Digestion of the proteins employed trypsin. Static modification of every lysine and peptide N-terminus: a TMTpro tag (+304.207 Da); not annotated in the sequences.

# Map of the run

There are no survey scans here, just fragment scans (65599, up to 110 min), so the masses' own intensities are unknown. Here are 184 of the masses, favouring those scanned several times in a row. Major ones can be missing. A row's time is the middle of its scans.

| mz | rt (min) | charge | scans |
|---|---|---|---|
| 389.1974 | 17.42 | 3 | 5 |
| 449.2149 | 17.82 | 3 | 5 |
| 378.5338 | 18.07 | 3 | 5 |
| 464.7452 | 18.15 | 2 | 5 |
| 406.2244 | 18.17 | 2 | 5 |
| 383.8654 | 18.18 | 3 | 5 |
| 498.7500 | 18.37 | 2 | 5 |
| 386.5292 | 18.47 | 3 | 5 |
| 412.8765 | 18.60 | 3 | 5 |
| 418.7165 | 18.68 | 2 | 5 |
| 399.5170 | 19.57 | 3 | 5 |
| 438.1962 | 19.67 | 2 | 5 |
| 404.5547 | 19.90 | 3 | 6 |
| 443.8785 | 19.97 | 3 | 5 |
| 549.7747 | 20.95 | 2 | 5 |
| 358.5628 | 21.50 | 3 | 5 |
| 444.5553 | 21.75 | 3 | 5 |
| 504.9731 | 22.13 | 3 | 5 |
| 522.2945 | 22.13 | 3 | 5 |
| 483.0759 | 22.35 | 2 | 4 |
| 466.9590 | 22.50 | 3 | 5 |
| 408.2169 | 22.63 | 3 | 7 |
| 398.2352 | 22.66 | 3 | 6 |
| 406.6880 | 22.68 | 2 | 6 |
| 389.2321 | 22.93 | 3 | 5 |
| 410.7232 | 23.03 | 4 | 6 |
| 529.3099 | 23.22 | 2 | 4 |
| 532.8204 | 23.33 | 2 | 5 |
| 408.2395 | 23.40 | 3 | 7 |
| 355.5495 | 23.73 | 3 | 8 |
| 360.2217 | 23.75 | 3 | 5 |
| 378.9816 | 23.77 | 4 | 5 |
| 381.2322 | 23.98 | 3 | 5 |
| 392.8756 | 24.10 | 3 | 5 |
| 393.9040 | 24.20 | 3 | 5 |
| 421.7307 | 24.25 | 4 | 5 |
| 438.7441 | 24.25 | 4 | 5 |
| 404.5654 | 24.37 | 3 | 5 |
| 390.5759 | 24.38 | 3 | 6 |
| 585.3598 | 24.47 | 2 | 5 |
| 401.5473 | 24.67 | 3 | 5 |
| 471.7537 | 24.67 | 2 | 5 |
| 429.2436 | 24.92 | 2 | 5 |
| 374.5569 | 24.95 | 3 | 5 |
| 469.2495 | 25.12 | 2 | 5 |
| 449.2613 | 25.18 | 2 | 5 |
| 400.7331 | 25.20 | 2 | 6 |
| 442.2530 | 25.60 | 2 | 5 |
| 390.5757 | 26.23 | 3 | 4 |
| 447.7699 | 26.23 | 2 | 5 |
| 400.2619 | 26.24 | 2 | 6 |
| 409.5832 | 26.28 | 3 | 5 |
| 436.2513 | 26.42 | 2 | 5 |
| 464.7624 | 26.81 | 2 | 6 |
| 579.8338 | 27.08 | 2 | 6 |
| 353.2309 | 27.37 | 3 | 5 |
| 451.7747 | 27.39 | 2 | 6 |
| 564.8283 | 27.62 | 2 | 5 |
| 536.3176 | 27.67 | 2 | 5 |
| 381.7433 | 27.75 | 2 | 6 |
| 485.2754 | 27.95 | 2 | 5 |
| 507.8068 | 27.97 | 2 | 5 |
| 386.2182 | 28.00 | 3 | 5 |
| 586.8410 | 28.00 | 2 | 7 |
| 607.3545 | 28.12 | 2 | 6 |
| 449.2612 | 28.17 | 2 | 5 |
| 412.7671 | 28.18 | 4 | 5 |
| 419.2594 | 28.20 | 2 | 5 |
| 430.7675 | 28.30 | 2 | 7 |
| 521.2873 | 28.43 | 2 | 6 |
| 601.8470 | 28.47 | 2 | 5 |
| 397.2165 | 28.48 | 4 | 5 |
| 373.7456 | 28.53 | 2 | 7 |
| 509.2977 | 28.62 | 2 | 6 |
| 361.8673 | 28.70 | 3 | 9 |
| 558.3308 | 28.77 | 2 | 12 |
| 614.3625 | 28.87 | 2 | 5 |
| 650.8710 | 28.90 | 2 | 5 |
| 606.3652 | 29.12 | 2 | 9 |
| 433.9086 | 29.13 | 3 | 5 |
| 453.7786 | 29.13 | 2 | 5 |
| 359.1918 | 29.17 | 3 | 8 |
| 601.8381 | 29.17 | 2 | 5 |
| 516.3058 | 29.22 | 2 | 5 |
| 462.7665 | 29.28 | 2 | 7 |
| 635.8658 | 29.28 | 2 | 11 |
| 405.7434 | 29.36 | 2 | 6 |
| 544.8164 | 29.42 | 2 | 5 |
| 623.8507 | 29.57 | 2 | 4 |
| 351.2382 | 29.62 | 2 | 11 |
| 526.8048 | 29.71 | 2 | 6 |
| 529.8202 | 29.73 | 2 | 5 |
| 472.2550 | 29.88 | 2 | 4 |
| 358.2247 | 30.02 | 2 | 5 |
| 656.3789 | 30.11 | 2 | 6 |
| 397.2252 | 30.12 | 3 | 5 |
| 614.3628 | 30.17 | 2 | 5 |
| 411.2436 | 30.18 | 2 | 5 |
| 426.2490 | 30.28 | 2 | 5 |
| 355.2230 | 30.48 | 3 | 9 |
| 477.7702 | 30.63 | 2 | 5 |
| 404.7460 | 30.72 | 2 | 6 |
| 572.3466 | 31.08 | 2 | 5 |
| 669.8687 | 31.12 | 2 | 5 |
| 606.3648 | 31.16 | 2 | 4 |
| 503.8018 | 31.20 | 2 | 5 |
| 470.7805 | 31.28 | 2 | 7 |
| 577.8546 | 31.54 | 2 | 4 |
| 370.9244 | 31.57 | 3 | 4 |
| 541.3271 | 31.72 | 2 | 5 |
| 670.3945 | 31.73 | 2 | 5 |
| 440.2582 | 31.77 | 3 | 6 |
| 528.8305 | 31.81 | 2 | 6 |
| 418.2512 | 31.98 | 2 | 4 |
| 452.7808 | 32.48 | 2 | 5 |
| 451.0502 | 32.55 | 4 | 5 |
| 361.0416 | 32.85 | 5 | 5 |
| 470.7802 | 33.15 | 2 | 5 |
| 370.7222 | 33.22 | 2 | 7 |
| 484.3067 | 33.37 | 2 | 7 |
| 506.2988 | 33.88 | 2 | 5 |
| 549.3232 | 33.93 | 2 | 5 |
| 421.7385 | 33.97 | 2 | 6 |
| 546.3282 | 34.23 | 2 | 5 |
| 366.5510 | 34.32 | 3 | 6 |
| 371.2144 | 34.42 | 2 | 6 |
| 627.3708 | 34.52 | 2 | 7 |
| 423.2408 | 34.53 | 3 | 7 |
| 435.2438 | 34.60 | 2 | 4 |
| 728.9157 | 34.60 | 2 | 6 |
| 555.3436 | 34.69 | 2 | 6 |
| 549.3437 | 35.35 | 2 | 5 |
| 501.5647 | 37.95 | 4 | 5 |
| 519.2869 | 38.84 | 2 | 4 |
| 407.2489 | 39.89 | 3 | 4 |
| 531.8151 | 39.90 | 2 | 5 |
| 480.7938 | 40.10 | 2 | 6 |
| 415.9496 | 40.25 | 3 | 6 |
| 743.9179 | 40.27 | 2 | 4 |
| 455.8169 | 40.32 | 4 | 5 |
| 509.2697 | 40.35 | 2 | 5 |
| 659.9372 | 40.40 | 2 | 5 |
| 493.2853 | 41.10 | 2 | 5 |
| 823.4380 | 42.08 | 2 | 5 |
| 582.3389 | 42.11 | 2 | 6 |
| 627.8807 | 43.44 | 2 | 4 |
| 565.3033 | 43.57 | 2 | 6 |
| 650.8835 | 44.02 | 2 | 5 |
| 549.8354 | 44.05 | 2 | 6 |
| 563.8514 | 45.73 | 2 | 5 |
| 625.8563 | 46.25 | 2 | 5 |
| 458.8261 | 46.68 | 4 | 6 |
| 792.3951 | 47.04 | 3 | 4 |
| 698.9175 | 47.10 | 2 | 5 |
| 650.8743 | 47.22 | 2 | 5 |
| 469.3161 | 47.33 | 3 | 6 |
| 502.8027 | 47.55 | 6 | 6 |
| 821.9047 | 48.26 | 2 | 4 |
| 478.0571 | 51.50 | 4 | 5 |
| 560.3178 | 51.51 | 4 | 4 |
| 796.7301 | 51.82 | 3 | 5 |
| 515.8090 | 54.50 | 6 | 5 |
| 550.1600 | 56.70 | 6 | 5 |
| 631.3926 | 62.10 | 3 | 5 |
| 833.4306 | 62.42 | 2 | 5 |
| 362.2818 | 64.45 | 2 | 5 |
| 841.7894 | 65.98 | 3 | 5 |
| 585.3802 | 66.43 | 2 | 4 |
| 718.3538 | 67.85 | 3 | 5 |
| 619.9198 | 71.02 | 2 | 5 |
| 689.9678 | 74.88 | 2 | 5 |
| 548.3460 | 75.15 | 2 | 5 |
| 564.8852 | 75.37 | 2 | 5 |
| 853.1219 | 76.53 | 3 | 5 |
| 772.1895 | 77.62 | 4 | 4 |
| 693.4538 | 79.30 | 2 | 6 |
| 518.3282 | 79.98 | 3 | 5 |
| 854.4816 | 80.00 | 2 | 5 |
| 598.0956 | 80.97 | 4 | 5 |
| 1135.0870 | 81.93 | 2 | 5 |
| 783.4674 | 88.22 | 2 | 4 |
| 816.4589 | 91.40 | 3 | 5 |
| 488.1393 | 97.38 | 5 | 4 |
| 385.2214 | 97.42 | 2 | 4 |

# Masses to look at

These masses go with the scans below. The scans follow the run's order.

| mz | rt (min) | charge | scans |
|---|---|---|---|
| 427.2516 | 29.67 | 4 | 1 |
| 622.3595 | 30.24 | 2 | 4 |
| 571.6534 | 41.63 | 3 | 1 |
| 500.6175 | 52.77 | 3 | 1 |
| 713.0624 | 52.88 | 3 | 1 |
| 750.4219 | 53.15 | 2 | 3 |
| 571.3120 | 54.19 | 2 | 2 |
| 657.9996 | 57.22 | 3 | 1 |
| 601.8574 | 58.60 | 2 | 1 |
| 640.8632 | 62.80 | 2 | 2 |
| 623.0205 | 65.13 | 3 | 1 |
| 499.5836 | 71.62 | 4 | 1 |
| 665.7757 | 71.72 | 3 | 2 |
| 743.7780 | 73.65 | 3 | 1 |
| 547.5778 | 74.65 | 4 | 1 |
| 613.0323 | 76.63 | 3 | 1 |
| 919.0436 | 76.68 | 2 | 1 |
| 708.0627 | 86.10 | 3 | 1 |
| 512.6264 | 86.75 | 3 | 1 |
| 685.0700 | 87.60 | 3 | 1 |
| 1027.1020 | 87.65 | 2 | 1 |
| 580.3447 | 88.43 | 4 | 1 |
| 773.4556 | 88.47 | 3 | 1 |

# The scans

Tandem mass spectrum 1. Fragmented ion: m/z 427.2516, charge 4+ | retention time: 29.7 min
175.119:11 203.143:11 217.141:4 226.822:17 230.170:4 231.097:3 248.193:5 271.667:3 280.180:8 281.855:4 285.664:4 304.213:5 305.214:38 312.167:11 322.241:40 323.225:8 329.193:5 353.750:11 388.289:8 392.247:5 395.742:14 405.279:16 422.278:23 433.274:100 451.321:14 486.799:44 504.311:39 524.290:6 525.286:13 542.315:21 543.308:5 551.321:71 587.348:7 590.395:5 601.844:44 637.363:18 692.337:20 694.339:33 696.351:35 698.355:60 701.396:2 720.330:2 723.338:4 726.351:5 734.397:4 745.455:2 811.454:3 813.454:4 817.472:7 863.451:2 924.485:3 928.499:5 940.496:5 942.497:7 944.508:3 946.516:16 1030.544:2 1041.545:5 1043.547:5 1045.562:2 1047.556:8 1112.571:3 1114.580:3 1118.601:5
Annotated peaks: 451.321: y1, 304.213: y2 2+, 203.143: y2 3+, 353.750: y3 2+, 422.278: y4 2+, 281.855: y4 3+, 486.799: y5 2+, 551.321: y6 2+, 601.844: y7 2+, 637.363: y8 2+, 433.274: b1, 504.311: b2, 734.397: b4, 863.451: b5, 590.395: y2-NH3, 542.315: y6-H2O 2+, 587.348: b3-H2O, 405.279: a1, 231.097: TE internal, 305.214: tag ion
Candidates:
- QATEEHVRK	99%

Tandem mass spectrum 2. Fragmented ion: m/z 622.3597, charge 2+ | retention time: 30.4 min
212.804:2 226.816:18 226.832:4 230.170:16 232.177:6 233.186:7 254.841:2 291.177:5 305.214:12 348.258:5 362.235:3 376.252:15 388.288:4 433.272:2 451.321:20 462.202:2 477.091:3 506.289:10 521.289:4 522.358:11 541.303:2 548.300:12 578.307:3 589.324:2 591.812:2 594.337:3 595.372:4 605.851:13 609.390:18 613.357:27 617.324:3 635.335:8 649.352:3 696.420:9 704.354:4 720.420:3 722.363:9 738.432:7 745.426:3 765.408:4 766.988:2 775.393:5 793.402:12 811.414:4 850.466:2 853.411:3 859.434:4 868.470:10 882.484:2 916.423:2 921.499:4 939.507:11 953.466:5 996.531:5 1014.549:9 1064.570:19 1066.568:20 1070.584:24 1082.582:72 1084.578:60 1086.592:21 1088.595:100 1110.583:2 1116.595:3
Annotated peaks: 451.321: y1, 595.372: y3, 696.420: y4, 882.484: y6, 362.235: b1, 433.272: b2, 548.300: b3, 649.352: b4, 793.402: b6, 775.393: b6-H2O, 765.408: a6, 613.357: precursor-H2O 2+, 305.214: tag ion
Candidates:
- GADTGSK	90%

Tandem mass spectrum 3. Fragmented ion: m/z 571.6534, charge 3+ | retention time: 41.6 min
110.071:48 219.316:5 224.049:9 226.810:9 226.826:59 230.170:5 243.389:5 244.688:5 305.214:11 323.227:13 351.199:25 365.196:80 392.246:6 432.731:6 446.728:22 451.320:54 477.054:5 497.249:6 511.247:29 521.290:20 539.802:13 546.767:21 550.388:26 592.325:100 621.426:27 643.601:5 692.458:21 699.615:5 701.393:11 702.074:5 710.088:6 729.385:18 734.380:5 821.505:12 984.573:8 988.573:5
Annotated peaks: 451.320: y1, 550.388: y2, 621.426: y3, 692.458: y4, 821.505: y5, 984.573: y6, 392.246: b1, 521.290: b2, 592.325: b3, 729.385: b4, 365.196: b4 2+, 446.728: b5 2+, 511.247: b6 2+, 546.767: b7 2+, 701.393: a4, 110.071: Imm-H, 305.214: tag ion
Candidates:
- SEAHYEAAVK	99%

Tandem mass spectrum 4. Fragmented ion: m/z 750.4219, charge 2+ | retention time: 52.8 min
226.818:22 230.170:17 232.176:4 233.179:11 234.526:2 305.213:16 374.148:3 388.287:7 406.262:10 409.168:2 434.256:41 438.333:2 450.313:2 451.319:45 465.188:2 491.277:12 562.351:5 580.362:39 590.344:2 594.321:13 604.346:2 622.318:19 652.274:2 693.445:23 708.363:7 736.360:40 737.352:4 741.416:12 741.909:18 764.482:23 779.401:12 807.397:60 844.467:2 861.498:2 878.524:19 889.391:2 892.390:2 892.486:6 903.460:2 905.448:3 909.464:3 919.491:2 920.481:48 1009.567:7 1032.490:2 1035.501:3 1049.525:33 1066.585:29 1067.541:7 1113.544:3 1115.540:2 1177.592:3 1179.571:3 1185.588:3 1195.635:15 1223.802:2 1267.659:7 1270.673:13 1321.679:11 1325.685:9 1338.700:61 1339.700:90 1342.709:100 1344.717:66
Annotated peaks: 451.319: y1, 580.362: y2, 693.445: y3, 764.482: y4, 878.524: y5, 1009.567: y6, 1066.585: y7, 434.256: b1, 491.277: b2, 622.318: b3, 736.360: b4, 807.397: b5, 920.481: b6, 1049.525: b7, 562.351: y2-H2O, 861.498: y5-NH3, 903.460: b6-NH3, 1032.490: b7-NH3, 406.262: a1, 594.321: a3, 708.363: a4, 779.401: a5, 892.486: a6, 741.416: precursor-H2O 2+, 741.909: precursor-NH3 2+, 374.148: GMNA internal, 305.213: tag ion
Candidates:
- EGMNAIEK	99%

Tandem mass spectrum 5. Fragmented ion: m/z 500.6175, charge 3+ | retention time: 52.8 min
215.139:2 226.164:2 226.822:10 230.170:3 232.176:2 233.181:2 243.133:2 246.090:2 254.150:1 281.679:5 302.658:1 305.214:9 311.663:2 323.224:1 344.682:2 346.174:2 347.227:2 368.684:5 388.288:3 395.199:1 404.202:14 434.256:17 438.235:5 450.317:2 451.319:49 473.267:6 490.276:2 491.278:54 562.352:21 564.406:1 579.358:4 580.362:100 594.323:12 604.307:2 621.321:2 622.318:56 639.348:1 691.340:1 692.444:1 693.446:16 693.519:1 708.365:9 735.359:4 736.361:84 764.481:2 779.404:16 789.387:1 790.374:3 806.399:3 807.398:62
Same neutral mass as scan 4, in a different charge state and at about the same time. Recurring here: that scan's b2, b3, b4, b5, y1, y2, y3 and y4.
Annotated peaks: 451.319: y1, 226.164: y1 2+, 580.362: y2, 693.446: y3, 347.227: y3 2+, 764.481: y4, 434.256: b1, 491.278: b2, 622.318: b3, 736.361: b4, 807.398: b5, 562.352: y2-H2O, 281.679: y2-H2O 2+, 473.267: b2-H2O, 604.307: b3-H2O, 789.387: b5-H2O, 790.374: b5-NH3, 594.323: a3, 708.365: a4, 779.404: a5, 215.139: IE-CO internal, 243.133: IE internal, 246.090: MN internal, 305.214: tag ion
Candidates:
- EGMNAIEK	99%

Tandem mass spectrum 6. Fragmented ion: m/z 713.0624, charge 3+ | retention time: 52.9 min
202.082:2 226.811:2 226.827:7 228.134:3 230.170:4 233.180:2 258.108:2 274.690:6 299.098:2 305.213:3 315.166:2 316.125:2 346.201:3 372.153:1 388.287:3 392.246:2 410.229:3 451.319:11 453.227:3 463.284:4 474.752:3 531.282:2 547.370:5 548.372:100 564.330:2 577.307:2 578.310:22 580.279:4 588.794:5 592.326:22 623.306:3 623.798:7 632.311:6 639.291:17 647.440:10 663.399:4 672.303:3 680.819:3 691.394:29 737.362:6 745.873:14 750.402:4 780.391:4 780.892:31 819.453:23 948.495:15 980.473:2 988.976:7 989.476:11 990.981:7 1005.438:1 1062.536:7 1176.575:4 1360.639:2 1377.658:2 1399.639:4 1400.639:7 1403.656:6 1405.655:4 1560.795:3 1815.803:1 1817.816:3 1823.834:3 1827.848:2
Annotated peaks: 451.319: y1, 548.372: y2, 274.690: y2 2+, 647.440: y3, 463.284: b2, 592.326: b3, 691.394: b4, 819.453: b5, 948.495: b6, 1062.536: b7, 1176.575: b8, 1377.658: b10, 1360.639: b10-NH3, 564.330: a3, 663.399: a4, 202.082: NS internal, 228.134: VQ internal, 258.108: QE internal, 315.166: SNL internal, 316.125: NNS internal, 372.153: QEN internal, 305.213: tag ion
Candidates:
- GTEVQENNSNLVPK	99%

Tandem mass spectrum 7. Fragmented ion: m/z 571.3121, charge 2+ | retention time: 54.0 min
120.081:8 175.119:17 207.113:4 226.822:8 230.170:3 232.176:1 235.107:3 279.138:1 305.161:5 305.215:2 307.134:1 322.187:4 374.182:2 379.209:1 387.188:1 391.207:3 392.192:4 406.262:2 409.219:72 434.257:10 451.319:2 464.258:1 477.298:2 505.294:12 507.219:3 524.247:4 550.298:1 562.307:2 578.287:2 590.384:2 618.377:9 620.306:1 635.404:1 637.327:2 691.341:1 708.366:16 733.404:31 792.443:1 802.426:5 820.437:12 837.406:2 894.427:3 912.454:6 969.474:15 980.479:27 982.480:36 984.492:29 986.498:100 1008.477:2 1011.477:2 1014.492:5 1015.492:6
Annotated peaks: 175.119: y1, 322.187: y2, 409.219: y3, 524.247: y4, 637.327: y5, 708.366: y6, 434.257: b1, 505.294: b2, 618.377: b3, 733.404: b4, 820.437: b5, 305.161: y2-NH3, 391.207: y3-H2O, 392.192: y3-NH3, 507.219: y4-NH3, 620.306: y5-NH3, 691.341: y6-NH3, 802.426: b5-H2O, 406.262: a1, 477.298: a2, 590.384: a3, 792.443: a5, 562.307: precursor-H2O 2+, 207.113: SF-CO internal, 235.107: SF internal, 387.188: ALDS internal, 120.081: Imm-F, 305.215: tag ion
Candidates:
- EALDSFR	99%

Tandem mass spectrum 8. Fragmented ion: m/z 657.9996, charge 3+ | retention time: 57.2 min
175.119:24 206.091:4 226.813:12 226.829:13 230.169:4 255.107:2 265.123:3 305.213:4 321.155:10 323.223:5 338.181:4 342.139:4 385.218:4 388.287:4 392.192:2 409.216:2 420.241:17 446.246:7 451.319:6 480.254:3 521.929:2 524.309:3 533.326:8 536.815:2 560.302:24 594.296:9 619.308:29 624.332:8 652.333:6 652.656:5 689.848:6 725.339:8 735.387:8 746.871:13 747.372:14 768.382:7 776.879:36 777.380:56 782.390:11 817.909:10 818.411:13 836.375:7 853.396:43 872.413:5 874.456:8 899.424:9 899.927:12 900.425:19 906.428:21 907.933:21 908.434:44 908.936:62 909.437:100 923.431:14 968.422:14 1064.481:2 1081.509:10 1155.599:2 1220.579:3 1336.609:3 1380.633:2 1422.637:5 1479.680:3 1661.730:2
Annotated peaks: 175.119: y1, 338.181: y2, 409.216: y3, 480.254: y4, 594.296: y5, 725.339: y6, 853.396: y7, 968.422: y8, 1081.509: y9, 619.308: y10 2+, 776.879: y13 2+, 420.241: b1, 533.326: b2, 735.387: b4, 446.246: b5 2+, 560.302: b7 2+, 624.332: b8 2+, 689.848: b9 2+, 746.871: b10 2+, 782.390: b11 2+, 817.909: b12 2+, 321.155: y2-NH3, 392.192: y3-NH3, 836.375: y7-NH3, 1064.481: y9-NH3, 1220.579: y10-NH3, 1422.637: y12-NH3, 874.456: b5-NH3, 385.218: DRI internal, 305.213: tag ion, 747.372: b10 2+ isotope, 777.380: y13 2+ isotope, 818.411: b12 2+ isotope
Candidates:
- DISDRIDQMNAAYR	99%

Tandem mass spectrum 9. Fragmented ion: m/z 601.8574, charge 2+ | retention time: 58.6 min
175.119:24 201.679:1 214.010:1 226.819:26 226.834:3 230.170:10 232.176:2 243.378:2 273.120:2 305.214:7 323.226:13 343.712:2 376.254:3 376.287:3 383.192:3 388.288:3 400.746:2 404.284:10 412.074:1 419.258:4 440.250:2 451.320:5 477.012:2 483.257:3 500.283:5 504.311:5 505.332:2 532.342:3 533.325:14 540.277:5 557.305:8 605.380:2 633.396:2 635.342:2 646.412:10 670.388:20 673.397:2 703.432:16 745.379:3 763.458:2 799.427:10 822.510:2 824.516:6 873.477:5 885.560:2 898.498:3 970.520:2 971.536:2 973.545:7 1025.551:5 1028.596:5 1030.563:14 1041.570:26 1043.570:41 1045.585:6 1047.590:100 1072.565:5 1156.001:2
Annotated peaks: 175.119: y1, 500.283: y4, 557.305: y5, 670.388: y6, 799.427: y7, 404.284: b1, 533.325: b2, 646.412: b3, 703.432: b4, 1028.596: b7, 273.120: y2-NH3, 483.257: y4-NH3, 540.277: y5-NH3, 376.287: a1, 505.332: a2, 383.192: GPID internal, 305.214: tag ion
Candidates:
- VEIGPIDR	98%

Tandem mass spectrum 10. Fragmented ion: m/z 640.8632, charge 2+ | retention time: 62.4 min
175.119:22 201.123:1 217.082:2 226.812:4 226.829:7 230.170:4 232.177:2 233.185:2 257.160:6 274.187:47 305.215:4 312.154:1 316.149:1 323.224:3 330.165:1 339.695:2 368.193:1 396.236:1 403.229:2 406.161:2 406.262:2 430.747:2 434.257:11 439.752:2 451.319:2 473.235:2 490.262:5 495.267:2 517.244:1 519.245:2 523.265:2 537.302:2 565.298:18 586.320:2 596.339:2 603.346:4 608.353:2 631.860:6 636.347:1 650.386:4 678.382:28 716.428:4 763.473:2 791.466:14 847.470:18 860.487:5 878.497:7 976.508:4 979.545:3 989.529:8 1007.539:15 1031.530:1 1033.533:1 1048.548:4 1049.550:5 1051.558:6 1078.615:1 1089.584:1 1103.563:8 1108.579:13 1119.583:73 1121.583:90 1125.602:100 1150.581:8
Annotated peaks: 175.119: y1, 274.187: y2, 403.229: y3, 490.262: y4, 603.346: y5, 716.428: y6, 847.470: y7, 434.257: b1, 565.298: b2, 678.382: b3, 791.466: b4, 878.497: b5, 1007.539: b6, 257.160: y2-NH3, 473.235: y4-NH3, 586.320: y5-NH3, 860.487: b5-H2O, 989.529: b6-H2O, 406.262: a1, 537.302: a2, 650.386: a3, 763.473: a4, 979.545: a6, 631.860: precursor-H2O 2+, 312.154: ISE-H2O internal, 316.149: SEV internal, 330.165: ISE internal, 305.215: tag ion
Candidates:
- EMIISEVR	99%

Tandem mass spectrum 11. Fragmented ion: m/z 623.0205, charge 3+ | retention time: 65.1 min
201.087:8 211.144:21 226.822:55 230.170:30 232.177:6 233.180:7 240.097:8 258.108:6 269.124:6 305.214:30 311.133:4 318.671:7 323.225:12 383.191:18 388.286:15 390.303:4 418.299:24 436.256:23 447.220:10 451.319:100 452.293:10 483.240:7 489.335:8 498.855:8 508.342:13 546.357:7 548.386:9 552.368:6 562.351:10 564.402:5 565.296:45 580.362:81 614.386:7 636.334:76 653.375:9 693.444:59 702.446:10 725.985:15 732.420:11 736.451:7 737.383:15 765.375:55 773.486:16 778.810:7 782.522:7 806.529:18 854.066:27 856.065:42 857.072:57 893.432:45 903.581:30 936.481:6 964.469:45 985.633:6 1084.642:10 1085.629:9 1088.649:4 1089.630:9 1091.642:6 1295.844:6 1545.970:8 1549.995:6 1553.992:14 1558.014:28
Annotated peaks: 451.319: y1, 580.362: y2, 693.444: y3, 806.529: y4, 903.581: y5, 452.293: y5 2+, 436.256: b1, 565.296: b2, 636.334: b3, 765.375: b4, 893.432: b5, 964.469: b6, 562.351: y2-H2O, 737.383: a4, 936.481: a6, 201.087: EA internal, 211.144: PL internal, 240.097: EQ-H2O internal, 258.108: EQ internal, 305.214: tag ion
Candidates:
- MEAEQAPLIEK	99%

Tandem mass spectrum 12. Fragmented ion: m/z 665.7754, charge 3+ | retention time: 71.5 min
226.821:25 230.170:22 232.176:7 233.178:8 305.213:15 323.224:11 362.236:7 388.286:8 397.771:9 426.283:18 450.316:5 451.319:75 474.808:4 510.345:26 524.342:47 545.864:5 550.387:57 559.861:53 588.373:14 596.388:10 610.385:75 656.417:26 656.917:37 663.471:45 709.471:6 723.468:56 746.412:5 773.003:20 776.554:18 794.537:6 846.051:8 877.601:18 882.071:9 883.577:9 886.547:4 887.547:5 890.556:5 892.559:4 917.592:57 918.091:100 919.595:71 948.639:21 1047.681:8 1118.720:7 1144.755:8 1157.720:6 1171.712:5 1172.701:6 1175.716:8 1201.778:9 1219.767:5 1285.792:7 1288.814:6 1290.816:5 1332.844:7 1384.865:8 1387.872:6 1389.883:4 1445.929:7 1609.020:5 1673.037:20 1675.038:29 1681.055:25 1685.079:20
Annotated peaks: 451.319: y1, 550.387: y2, 663.471: y3, 776.554: y4, 877.601: y5, 948.639: y6, 1144.755: y8, 1201.778: y9, 362.236: b1, 794.537: b2, 397.771: b2 2+, 426.283: b3 2+, 474.808: b4 2+, 1047.681: b5, 524.342: b5 2+, 1118.720: b6, 559.861: b6 2+, 1219.767: b7, 610.385: b7 2+, 1332.844: b8, 1445.929: b9, 723.468: b9 2+, 773.003: b10 2+, 305.213: tag ion
Candidates:
- GKGPVATLLVK	99%

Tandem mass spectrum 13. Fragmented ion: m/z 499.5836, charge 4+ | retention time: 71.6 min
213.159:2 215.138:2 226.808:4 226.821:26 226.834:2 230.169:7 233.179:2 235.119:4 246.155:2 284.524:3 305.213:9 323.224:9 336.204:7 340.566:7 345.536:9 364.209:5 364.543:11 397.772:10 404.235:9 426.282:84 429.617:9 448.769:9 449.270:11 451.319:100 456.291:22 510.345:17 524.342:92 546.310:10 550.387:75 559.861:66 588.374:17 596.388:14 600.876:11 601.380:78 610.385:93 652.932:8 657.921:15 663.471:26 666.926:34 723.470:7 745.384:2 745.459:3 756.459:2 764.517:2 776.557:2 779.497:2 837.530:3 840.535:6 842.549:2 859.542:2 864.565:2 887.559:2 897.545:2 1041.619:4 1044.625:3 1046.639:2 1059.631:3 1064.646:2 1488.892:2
Same neutral mass as scan 12, at another charge and at about the same time. Recurring here: that scan's b5 2+, b6 2+, b7 2+, b9 2+, y1, y2, y3 and y4.
Annotated peaks: 451.319: y1, 550.387: y2, 663.471: y3, 776.557: y4, 397.772: b2 2+, 426.282: b3 2+, 524.342: b5 2+, 559.861: b6 2+, 610.385: b7 2+, 666.926: b8 2+, 723.470: b9 2+, 601.380: b7-H2O 2+, 657.921: b8-H2O 2+, 213.159: LV internal, 215.138: TL internal, 305.213: tag ion
Candidates:
- GKGPVATLLVK	99%

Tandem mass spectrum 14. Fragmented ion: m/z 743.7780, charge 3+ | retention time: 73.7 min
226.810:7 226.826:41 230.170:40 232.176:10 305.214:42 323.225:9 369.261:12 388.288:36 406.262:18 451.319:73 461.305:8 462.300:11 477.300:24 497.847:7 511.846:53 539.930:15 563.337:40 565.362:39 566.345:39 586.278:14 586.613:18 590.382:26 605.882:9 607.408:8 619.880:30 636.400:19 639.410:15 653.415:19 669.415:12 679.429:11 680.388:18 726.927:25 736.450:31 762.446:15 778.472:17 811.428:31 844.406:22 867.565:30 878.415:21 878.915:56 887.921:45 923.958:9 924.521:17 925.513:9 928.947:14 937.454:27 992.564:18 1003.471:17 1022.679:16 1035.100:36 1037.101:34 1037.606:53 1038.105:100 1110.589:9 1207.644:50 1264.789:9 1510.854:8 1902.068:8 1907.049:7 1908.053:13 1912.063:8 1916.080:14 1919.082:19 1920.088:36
Annotated peaks: 451.319: y1, 565.362: y2, 680.388: y3, 811.428: y4, 924.521: y5, 1110.589: y6, 1207.644: y7, 406.262: b1, 477.300: b2, 590.382: b3, 1022.679: b4, 511.846: b4 2+, 653.415: b6 2+, 305.214: tag ion
Candidates:
- TAIKPWLMDNK	99%

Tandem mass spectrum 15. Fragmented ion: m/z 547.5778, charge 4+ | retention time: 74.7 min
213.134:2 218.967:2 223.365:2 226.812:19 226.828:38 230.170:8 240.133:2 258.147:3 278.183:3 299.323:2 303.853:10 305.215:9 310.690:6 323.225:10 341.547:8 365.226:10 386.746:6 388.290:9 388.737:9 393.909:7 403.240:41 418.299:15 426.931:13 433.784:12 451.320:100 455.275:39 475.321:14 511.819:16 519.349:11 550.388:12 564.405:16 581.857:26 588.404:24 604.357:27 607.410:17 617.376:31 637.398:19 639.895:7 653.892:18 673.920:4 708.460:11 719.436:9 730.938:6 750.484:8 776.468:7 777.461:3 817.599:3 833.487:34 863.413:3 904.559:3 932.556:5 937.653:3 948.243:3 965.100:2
Annotated peaks: none made
Candidates: no confident match

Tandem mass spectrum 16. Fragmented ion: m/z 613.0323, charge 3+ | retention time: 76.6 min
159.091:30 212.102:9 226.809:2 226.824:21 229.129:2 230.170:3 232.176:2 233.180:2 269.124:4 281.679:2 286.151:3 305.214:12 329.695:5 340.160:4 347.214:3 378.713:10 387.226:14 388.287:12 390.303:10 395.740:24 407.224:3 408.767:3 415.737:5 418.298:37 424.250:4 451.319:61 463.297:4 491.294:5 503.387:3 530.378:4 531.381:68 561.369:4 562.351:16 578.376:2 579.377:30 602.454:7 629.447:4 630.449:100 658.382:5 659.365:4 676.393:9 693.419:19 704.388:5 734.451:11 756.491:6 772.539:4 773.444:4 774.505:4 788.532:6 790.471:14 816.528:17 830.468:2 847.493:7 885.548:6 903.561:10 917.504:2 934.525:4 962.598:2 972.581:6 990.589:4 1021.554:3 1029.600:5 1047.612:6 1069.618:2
Annotated peaks: 451.319: y1, 579.377: y2, 693.419: y3, 347.214: y3 2+, 790.471: y4, 395.740: y4 2+, 847.493: y5, 424.250: y5 2+, 934.525: y6, 1021.554: y7, 418.298: b1, 531.381: b2, 630.449: b3, 816.528: b4, 903.561: b5, 990.589: b6, 1047.612: b7, 561.369: y2-H2O, 562.351: y2-NH3, 281.679: y2-NH3 2+, 676.393: y3-NH3, 773.444: y4-NH3, 387.226: y4-NH3 2+, 830.468: y5-NH3, 415.737: y5-NH3 2+, 917.504: y6-NH3, 885.548: b5-H2O, 972.581: b6-H2O, 1029.600: b7-H2O, 390.303: a1, 503.387: a2, 602.454: a3, 788.532: a4, 962.598: a6, 212.102: PN internal, 269.124: GPN internal, 340.160: PNQ internal, 159.091: Imm-W, 305.214: tag ion
Candidates:
- ILVWSSGPNQK	99%

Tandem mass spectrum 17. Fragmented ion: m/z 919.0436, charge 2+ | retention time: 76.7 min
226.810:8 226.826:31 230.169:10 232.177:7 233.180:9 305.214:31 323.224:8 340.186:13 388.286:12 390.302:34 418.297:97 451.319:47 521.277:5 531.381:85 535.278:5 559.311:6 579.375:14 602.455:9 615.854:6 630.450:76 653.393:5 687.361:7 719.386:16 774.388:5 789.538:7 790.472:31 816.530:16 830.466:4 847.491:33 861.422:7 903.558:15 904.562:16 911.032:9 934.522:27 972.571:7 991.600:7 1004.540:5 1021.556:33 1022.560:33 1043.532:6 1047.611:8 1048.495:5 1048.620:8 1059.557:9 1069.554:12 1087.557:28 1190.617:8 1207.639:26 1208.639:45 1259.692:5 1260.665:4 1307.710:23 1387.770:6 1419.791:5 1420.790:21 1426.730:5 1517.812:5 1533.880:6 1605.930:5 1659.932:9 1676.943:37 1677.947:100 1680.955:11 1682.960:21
The same neutral mass as scan 16, in a different charge state and at about the same time. Shared peaks include that scan's b5, b7, y1, y2, y4, y5, y6 and y7.
Annotated peaks: 451.319: y1, 579.375: y2, 790.472: y4, 847.491: y5, 934.522: y6, 1021.556: y7, 1207.639: y8, 1419.791: y10, 418.297: b1, 531.381: b2, 630.450: b3, 816.530: b4, 903.558: b5, 1047.611: b7, 830.466: y5-NH3, 1004.540: y7-NH3, 1190.617: y8-NH3, 972.571: b6-H2O, 390.302: a1, 602.455: a3, 305.214: tag ion, 904.562: b5 isotope, 1022.560: y7 isotope, 1048.620: b7 isotope
Candidates:
- ILVWSSGPNQK	99%

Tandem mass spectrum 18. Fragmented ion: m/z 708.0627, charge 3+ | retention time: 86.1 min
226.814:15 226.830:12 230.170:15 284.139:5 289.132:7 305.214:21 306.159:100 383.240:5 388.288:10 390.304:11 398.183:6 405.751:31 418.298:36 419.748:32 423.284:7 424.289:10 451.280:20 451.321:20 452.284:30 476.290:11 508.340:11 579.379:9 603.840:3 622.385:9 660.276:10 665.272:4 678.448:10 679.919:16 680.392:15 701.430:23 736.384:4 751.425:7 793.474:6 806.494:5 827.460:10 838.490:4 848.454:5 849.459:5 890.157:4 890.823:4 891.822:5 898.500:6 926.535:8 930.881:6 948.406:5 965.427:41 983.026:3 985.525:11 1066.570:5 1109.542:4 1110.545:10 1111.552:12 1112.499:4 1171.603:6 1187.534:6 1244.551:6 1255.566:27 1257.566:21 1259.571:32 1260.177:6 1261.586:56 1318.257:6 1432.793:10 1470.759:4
Annotated peaks: 451.321: y1, 508.340: y2, 622.385: y3, 751.425: y4, 898.500: y5, 985.525: y6, 1171.603: y7, 418.298: b1, 701.430: b3, 838.490: b4, 419.748: b4 2+, 476.290: b5 2+, 603.840: b7-H2O 2+, 390.304: a1, 305.214: tag ion
Candidates:
- IPWHLWSFENGK	99%

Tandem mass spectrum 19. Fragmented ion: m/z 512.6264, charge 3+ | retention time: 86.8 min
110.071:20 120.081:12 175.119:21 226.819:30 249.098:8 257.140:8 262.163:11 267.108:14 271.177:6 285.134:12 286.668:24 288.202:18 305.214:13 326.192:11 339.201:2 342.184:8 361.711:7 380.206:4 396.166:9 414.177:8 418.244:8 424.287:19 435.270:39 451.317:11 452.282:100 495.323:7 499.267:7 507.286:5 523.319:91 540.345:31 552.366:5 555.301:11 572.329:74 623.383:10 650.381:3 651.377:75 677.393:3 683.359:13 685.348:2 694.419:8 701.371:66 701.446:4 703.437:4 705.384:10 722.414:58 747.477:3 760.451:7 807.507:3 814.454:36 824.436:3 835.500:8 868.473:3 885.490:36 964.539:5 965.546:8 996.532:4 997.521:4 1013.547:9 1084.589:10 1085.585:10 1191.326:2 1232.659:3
Annotated peaks: 175.119: y1, 288.202: y2, 435.270: y3, 572.329: y4, 286.668: y4 2+, 701.371: y5, 814.454: y6, 885.490: y7, 1013.547: y8, 1084.589: y9, 452.282: b1, 523.319: b2, 651.377: b3, 722.414: b4, 835.500: b5, 964.539: b6, 271.177: y2-NH3, 418.244: y3-NH3, 555.301: y4-NH3, 683.359: y5-H2O, 342.184: y5-H2O 2+, 868.473: y7-NH3, 996.532: y8-NH3, 705.384: b4-NH3, 424.287: a1, 495.323: a2, 623.383: a3, 694.419: a4, 807.507: a5, 249.098: EH-H2O internal, 257.140: HF-CO internal, 267.108: EH internal, 285.134: HF internal, 396.166: EHF-H2O internal, 414.177: EHF internal, 110.071: Imm-H, 120.081: Imm-F, 305.214: tag ion, 1085.585: y9 isotope
Candidates:
- FAQALEHFLR	99%

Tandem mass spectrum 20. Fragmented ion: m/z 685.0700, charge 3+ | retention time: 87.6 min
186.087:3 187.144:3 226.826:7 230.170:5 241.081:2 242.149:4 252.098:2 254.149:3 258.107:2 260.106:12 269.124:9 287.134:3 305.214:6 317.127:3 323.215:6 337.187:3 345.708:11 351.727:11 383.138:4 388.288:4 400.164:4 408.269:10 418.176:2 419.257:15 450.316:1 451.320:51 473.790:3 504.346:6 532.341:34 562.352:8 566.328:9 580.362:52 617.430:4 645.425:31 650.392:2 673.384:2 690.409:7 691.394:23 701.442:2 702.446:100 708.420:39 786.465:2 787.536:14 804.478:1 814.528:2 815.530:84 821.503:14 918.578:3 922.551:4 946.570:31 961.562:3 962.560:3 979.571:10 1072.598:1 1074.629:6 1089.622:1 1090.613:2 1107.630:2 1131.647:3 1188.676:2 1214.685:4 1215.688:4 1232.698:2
Annotated peaks: 451.320: y1, 580.362: y2, 708.420: y3, 821.503: y4, 922.551: y5, 979.571: y6, 1107.630: y7, 419.257: b1, 532.341: b2, 645.425: b3, 702.446: b4, 815.530: b5, 946.570: b6, 1074.629: b7, 1131.647: b8, 1232.698: b9, 562.352: y2-H2O, 690.409: y3-H2O, 691.394: y3-NH3, 345.708: y3-H2O 2+, 804.478: y4-NH3, 961.562: y6-H2O, 1089.622: y7-H2O, 1090.613: y7-NH3, 1214.685: b9-H2O, 504.346: a2, 617.430: a3, 787.536: a5, 918.578: a6, 186.087: QG internal, 242.149: LQ internal, 258.107: QE internal, 260.106: MQ internal, 269.124: QGT-H2O internal, 287.134: QGT internal, 317.127: MQG internal, 418.176: MQGT internal, 305.214: tag ion, 962.560: y6-H2O isotope, 1215.688: b9-H2O isotope
Candidates:
- NLLGLMQGTLQEK	99%

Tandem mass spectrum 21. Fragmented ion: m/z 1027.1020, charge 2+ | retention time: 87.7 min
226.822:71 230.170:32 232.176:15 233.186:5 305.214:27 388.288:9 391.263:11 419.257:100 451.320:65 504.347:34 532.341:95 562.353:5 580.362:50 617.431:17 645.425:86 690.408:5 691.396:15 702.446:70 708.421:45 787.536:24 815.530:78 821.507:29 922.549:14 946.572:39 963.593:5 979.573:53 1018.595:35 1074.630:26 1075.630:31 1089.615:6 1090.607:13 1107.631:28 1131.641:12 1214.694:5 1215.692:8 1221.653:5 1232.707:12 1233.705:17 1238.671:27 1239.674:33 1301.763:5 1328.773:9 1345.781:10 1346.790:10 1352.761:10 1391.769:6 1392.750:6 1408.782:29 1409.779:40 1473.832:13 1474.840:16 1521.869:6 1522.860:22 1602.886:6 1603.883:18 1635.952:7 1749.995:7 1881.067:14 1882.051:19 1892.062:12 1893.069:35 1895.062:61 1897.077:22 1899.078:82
The same neutral mass as scan 20, at another charge and at about the same time. Recurring here: scan 20's b9, y1, y2, y3, y4, y5, y6 and y7.
Annotated peaks: 451.320: y1, 580.362: y2, 708.421: y3, 821.507: y4, 922.549: y5, 979.573: y6, 1107.631: y7, 1238.671: y8, 1408.782: y10, 1521.869: y11, 419.257: b1, 532.341: b2, 645.425: b3, 702.446: b4, 815.530: b5, 946.572: b6, 1074.630: b7, 1131.641: b8, 1232.707: b9, 1345.781: b10, 1473.832: b11, 1602.886: b12, 562.353: y2-H2O, 690.408: y3-H2O, 691.396: y3-NH3, 1089.615: y7-H2O, 1090.607: y7-NH3, 1221.653: y8-NH3, 1214.694: b9-H2O, 391.263: a1, 504.347: a2, 617.431: a3, 787.536: a5, 1018.595: precursor-NH3 2+, 305.214: tag ion, 1075.630: b7 isotope, 1233.705: b9 isotope, 1239.674: y8 isotope, 1346.790: b10 isotope, 1409.779: y10 isotope, 1474.840: b11 isotope
Candidates:
- NLLGLMQGTLQEK	99%

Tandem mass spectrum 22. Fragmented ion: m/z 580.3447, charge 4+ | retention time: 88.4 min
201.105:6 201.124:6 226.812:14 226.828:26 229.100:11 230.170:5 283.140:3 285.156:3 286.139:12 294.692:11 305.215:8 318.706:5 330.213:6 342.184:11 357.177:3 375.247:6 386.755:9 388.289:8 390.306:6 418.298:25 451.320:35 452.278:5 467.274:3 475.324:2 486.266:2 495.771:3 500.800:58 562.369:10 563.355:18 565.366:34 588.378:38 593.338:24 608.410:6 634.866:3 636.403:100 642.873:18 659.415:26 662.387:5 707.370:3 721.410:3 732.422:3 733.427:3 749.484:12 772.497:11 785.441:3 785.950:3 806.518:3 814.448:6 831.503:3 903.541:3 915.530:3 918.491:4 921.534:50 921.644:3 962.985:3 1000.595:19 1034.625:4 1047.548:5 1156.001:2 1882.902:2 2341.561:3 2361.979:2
Annotated peaks: 451.320: y1, 588.378: y2, 294.692: y2 2+, 659.415: y3, 330.213: y3 2+, 772.497: y4, 386.755: y4 2+, 903.541: y5, 452.278: y5 2+, 1000.595: y6, 500.800: y6 2+, 593.338: y8 2+, 642.873: y9 2+, 785.441: y12 2+, 418.298: b1, 565.366: b2, 636.403: b3, 749.484: b4, 806.518: b5, 921.534: b6, 1034.625: b7, 390.306: a1, 608.410: a3, 201.105: PM-CO internal, 229.100: PM internal, 283.140: GQP internal, 285.156: VGQ internal, 286.139: IGD internal, 342.184: PML internal, 357.177: AIGD internal, 305.215: tag ion, 785.950: y12 2+ isotope
Candidates:
- IFAIGDIVGQPMLAHK	99%

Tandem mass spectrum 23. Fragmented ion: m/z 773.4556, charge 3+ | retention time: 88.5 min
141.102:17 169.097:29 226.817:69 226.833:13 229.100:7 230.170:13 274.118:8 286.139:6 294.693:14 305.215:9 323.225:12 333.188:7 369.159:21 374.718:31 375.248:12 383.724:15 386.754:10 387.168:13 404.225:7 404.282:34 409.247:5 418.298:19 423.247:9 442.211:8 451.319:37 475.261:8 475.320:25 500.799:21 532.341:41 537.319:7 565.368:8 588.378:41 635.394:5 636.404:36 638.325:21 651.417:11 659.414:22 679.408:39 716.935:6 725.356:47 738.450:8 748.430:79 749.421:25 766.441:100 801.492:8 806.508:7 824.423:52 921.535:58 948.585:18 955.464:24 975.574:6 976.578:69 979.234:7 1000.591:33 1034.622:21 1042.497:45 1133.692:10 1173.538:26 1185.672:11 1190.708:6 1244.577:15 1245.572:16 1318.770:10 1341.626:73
The same neutral mass as scan 22, at another charge and at about the same time. Shared peaks include scan 22's b7, y1, y2, y2 2+, y3, y4 2+, y6 and y6 2+.
Annotated peaks: 451.319: y1, 588.378: y2, 294.693: y2 2+, 659.414: y3, 386.754: y4 2+, 1000.591: y6, 500.799: y6 2+, 1185.672: y8, 418.298: b1, 565.368: b2, 636.404: b3, 806.508: b5, 921.535: b6, 1034.622: b7, 1133.692: b8, 1190.708: b9, 1318.770: b10, 286.139: IGD internal, 305.215: tag ion
Candidates:
- IFAIGDIVGQPMLAHK	99%

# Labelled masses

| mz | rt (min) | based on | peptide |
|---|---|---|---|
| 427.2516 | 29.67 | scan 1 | QATEEHVRK |
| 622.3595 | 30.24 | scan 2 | GADTGSK |
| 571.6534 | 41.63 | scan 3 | SEAHYEAAVK |
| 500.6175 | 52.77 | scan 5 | EGMNAIEK |
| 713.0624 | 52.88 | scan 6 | GTEVQENNSNLVPK |
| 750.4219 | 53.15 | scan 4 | EGMNAIEK |
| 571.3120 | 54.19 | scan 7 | EALDSFR |
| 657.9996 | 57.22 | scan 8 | DISDRIDQMNAAYR |
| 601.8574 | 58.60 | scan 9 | VEIGPIDR |
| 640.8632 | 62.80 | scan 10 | EMIISEVR |
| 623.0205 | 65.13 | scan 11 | MEAEQAPLIEK |
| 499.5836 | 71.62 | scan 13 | GKGPVATLLVK |
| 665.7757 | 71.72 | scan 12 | GKGPVATLLVK |
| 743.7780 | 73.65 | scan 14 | TAIKPWLMDNK |
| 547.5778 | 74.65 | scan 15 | unassigned |
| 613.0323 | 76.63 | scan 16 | ILVWSSGPNQK |
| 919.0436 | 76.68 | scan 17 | ILVWSSGPNQK |
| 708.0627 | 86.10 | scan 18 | IPWHLWSFENGK |
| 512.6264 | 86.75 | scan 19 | FAQALEHFLR |
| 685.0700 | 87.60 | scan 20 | NLLGLMQGTLQEK |
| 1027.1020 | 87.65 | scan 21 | NLLGLMQGTLQEK |
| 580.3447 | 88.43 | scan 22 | IFAIGDIVGQPMLAHK |
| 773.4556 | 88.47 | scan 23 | IFAIGDIVGQPMLAHK |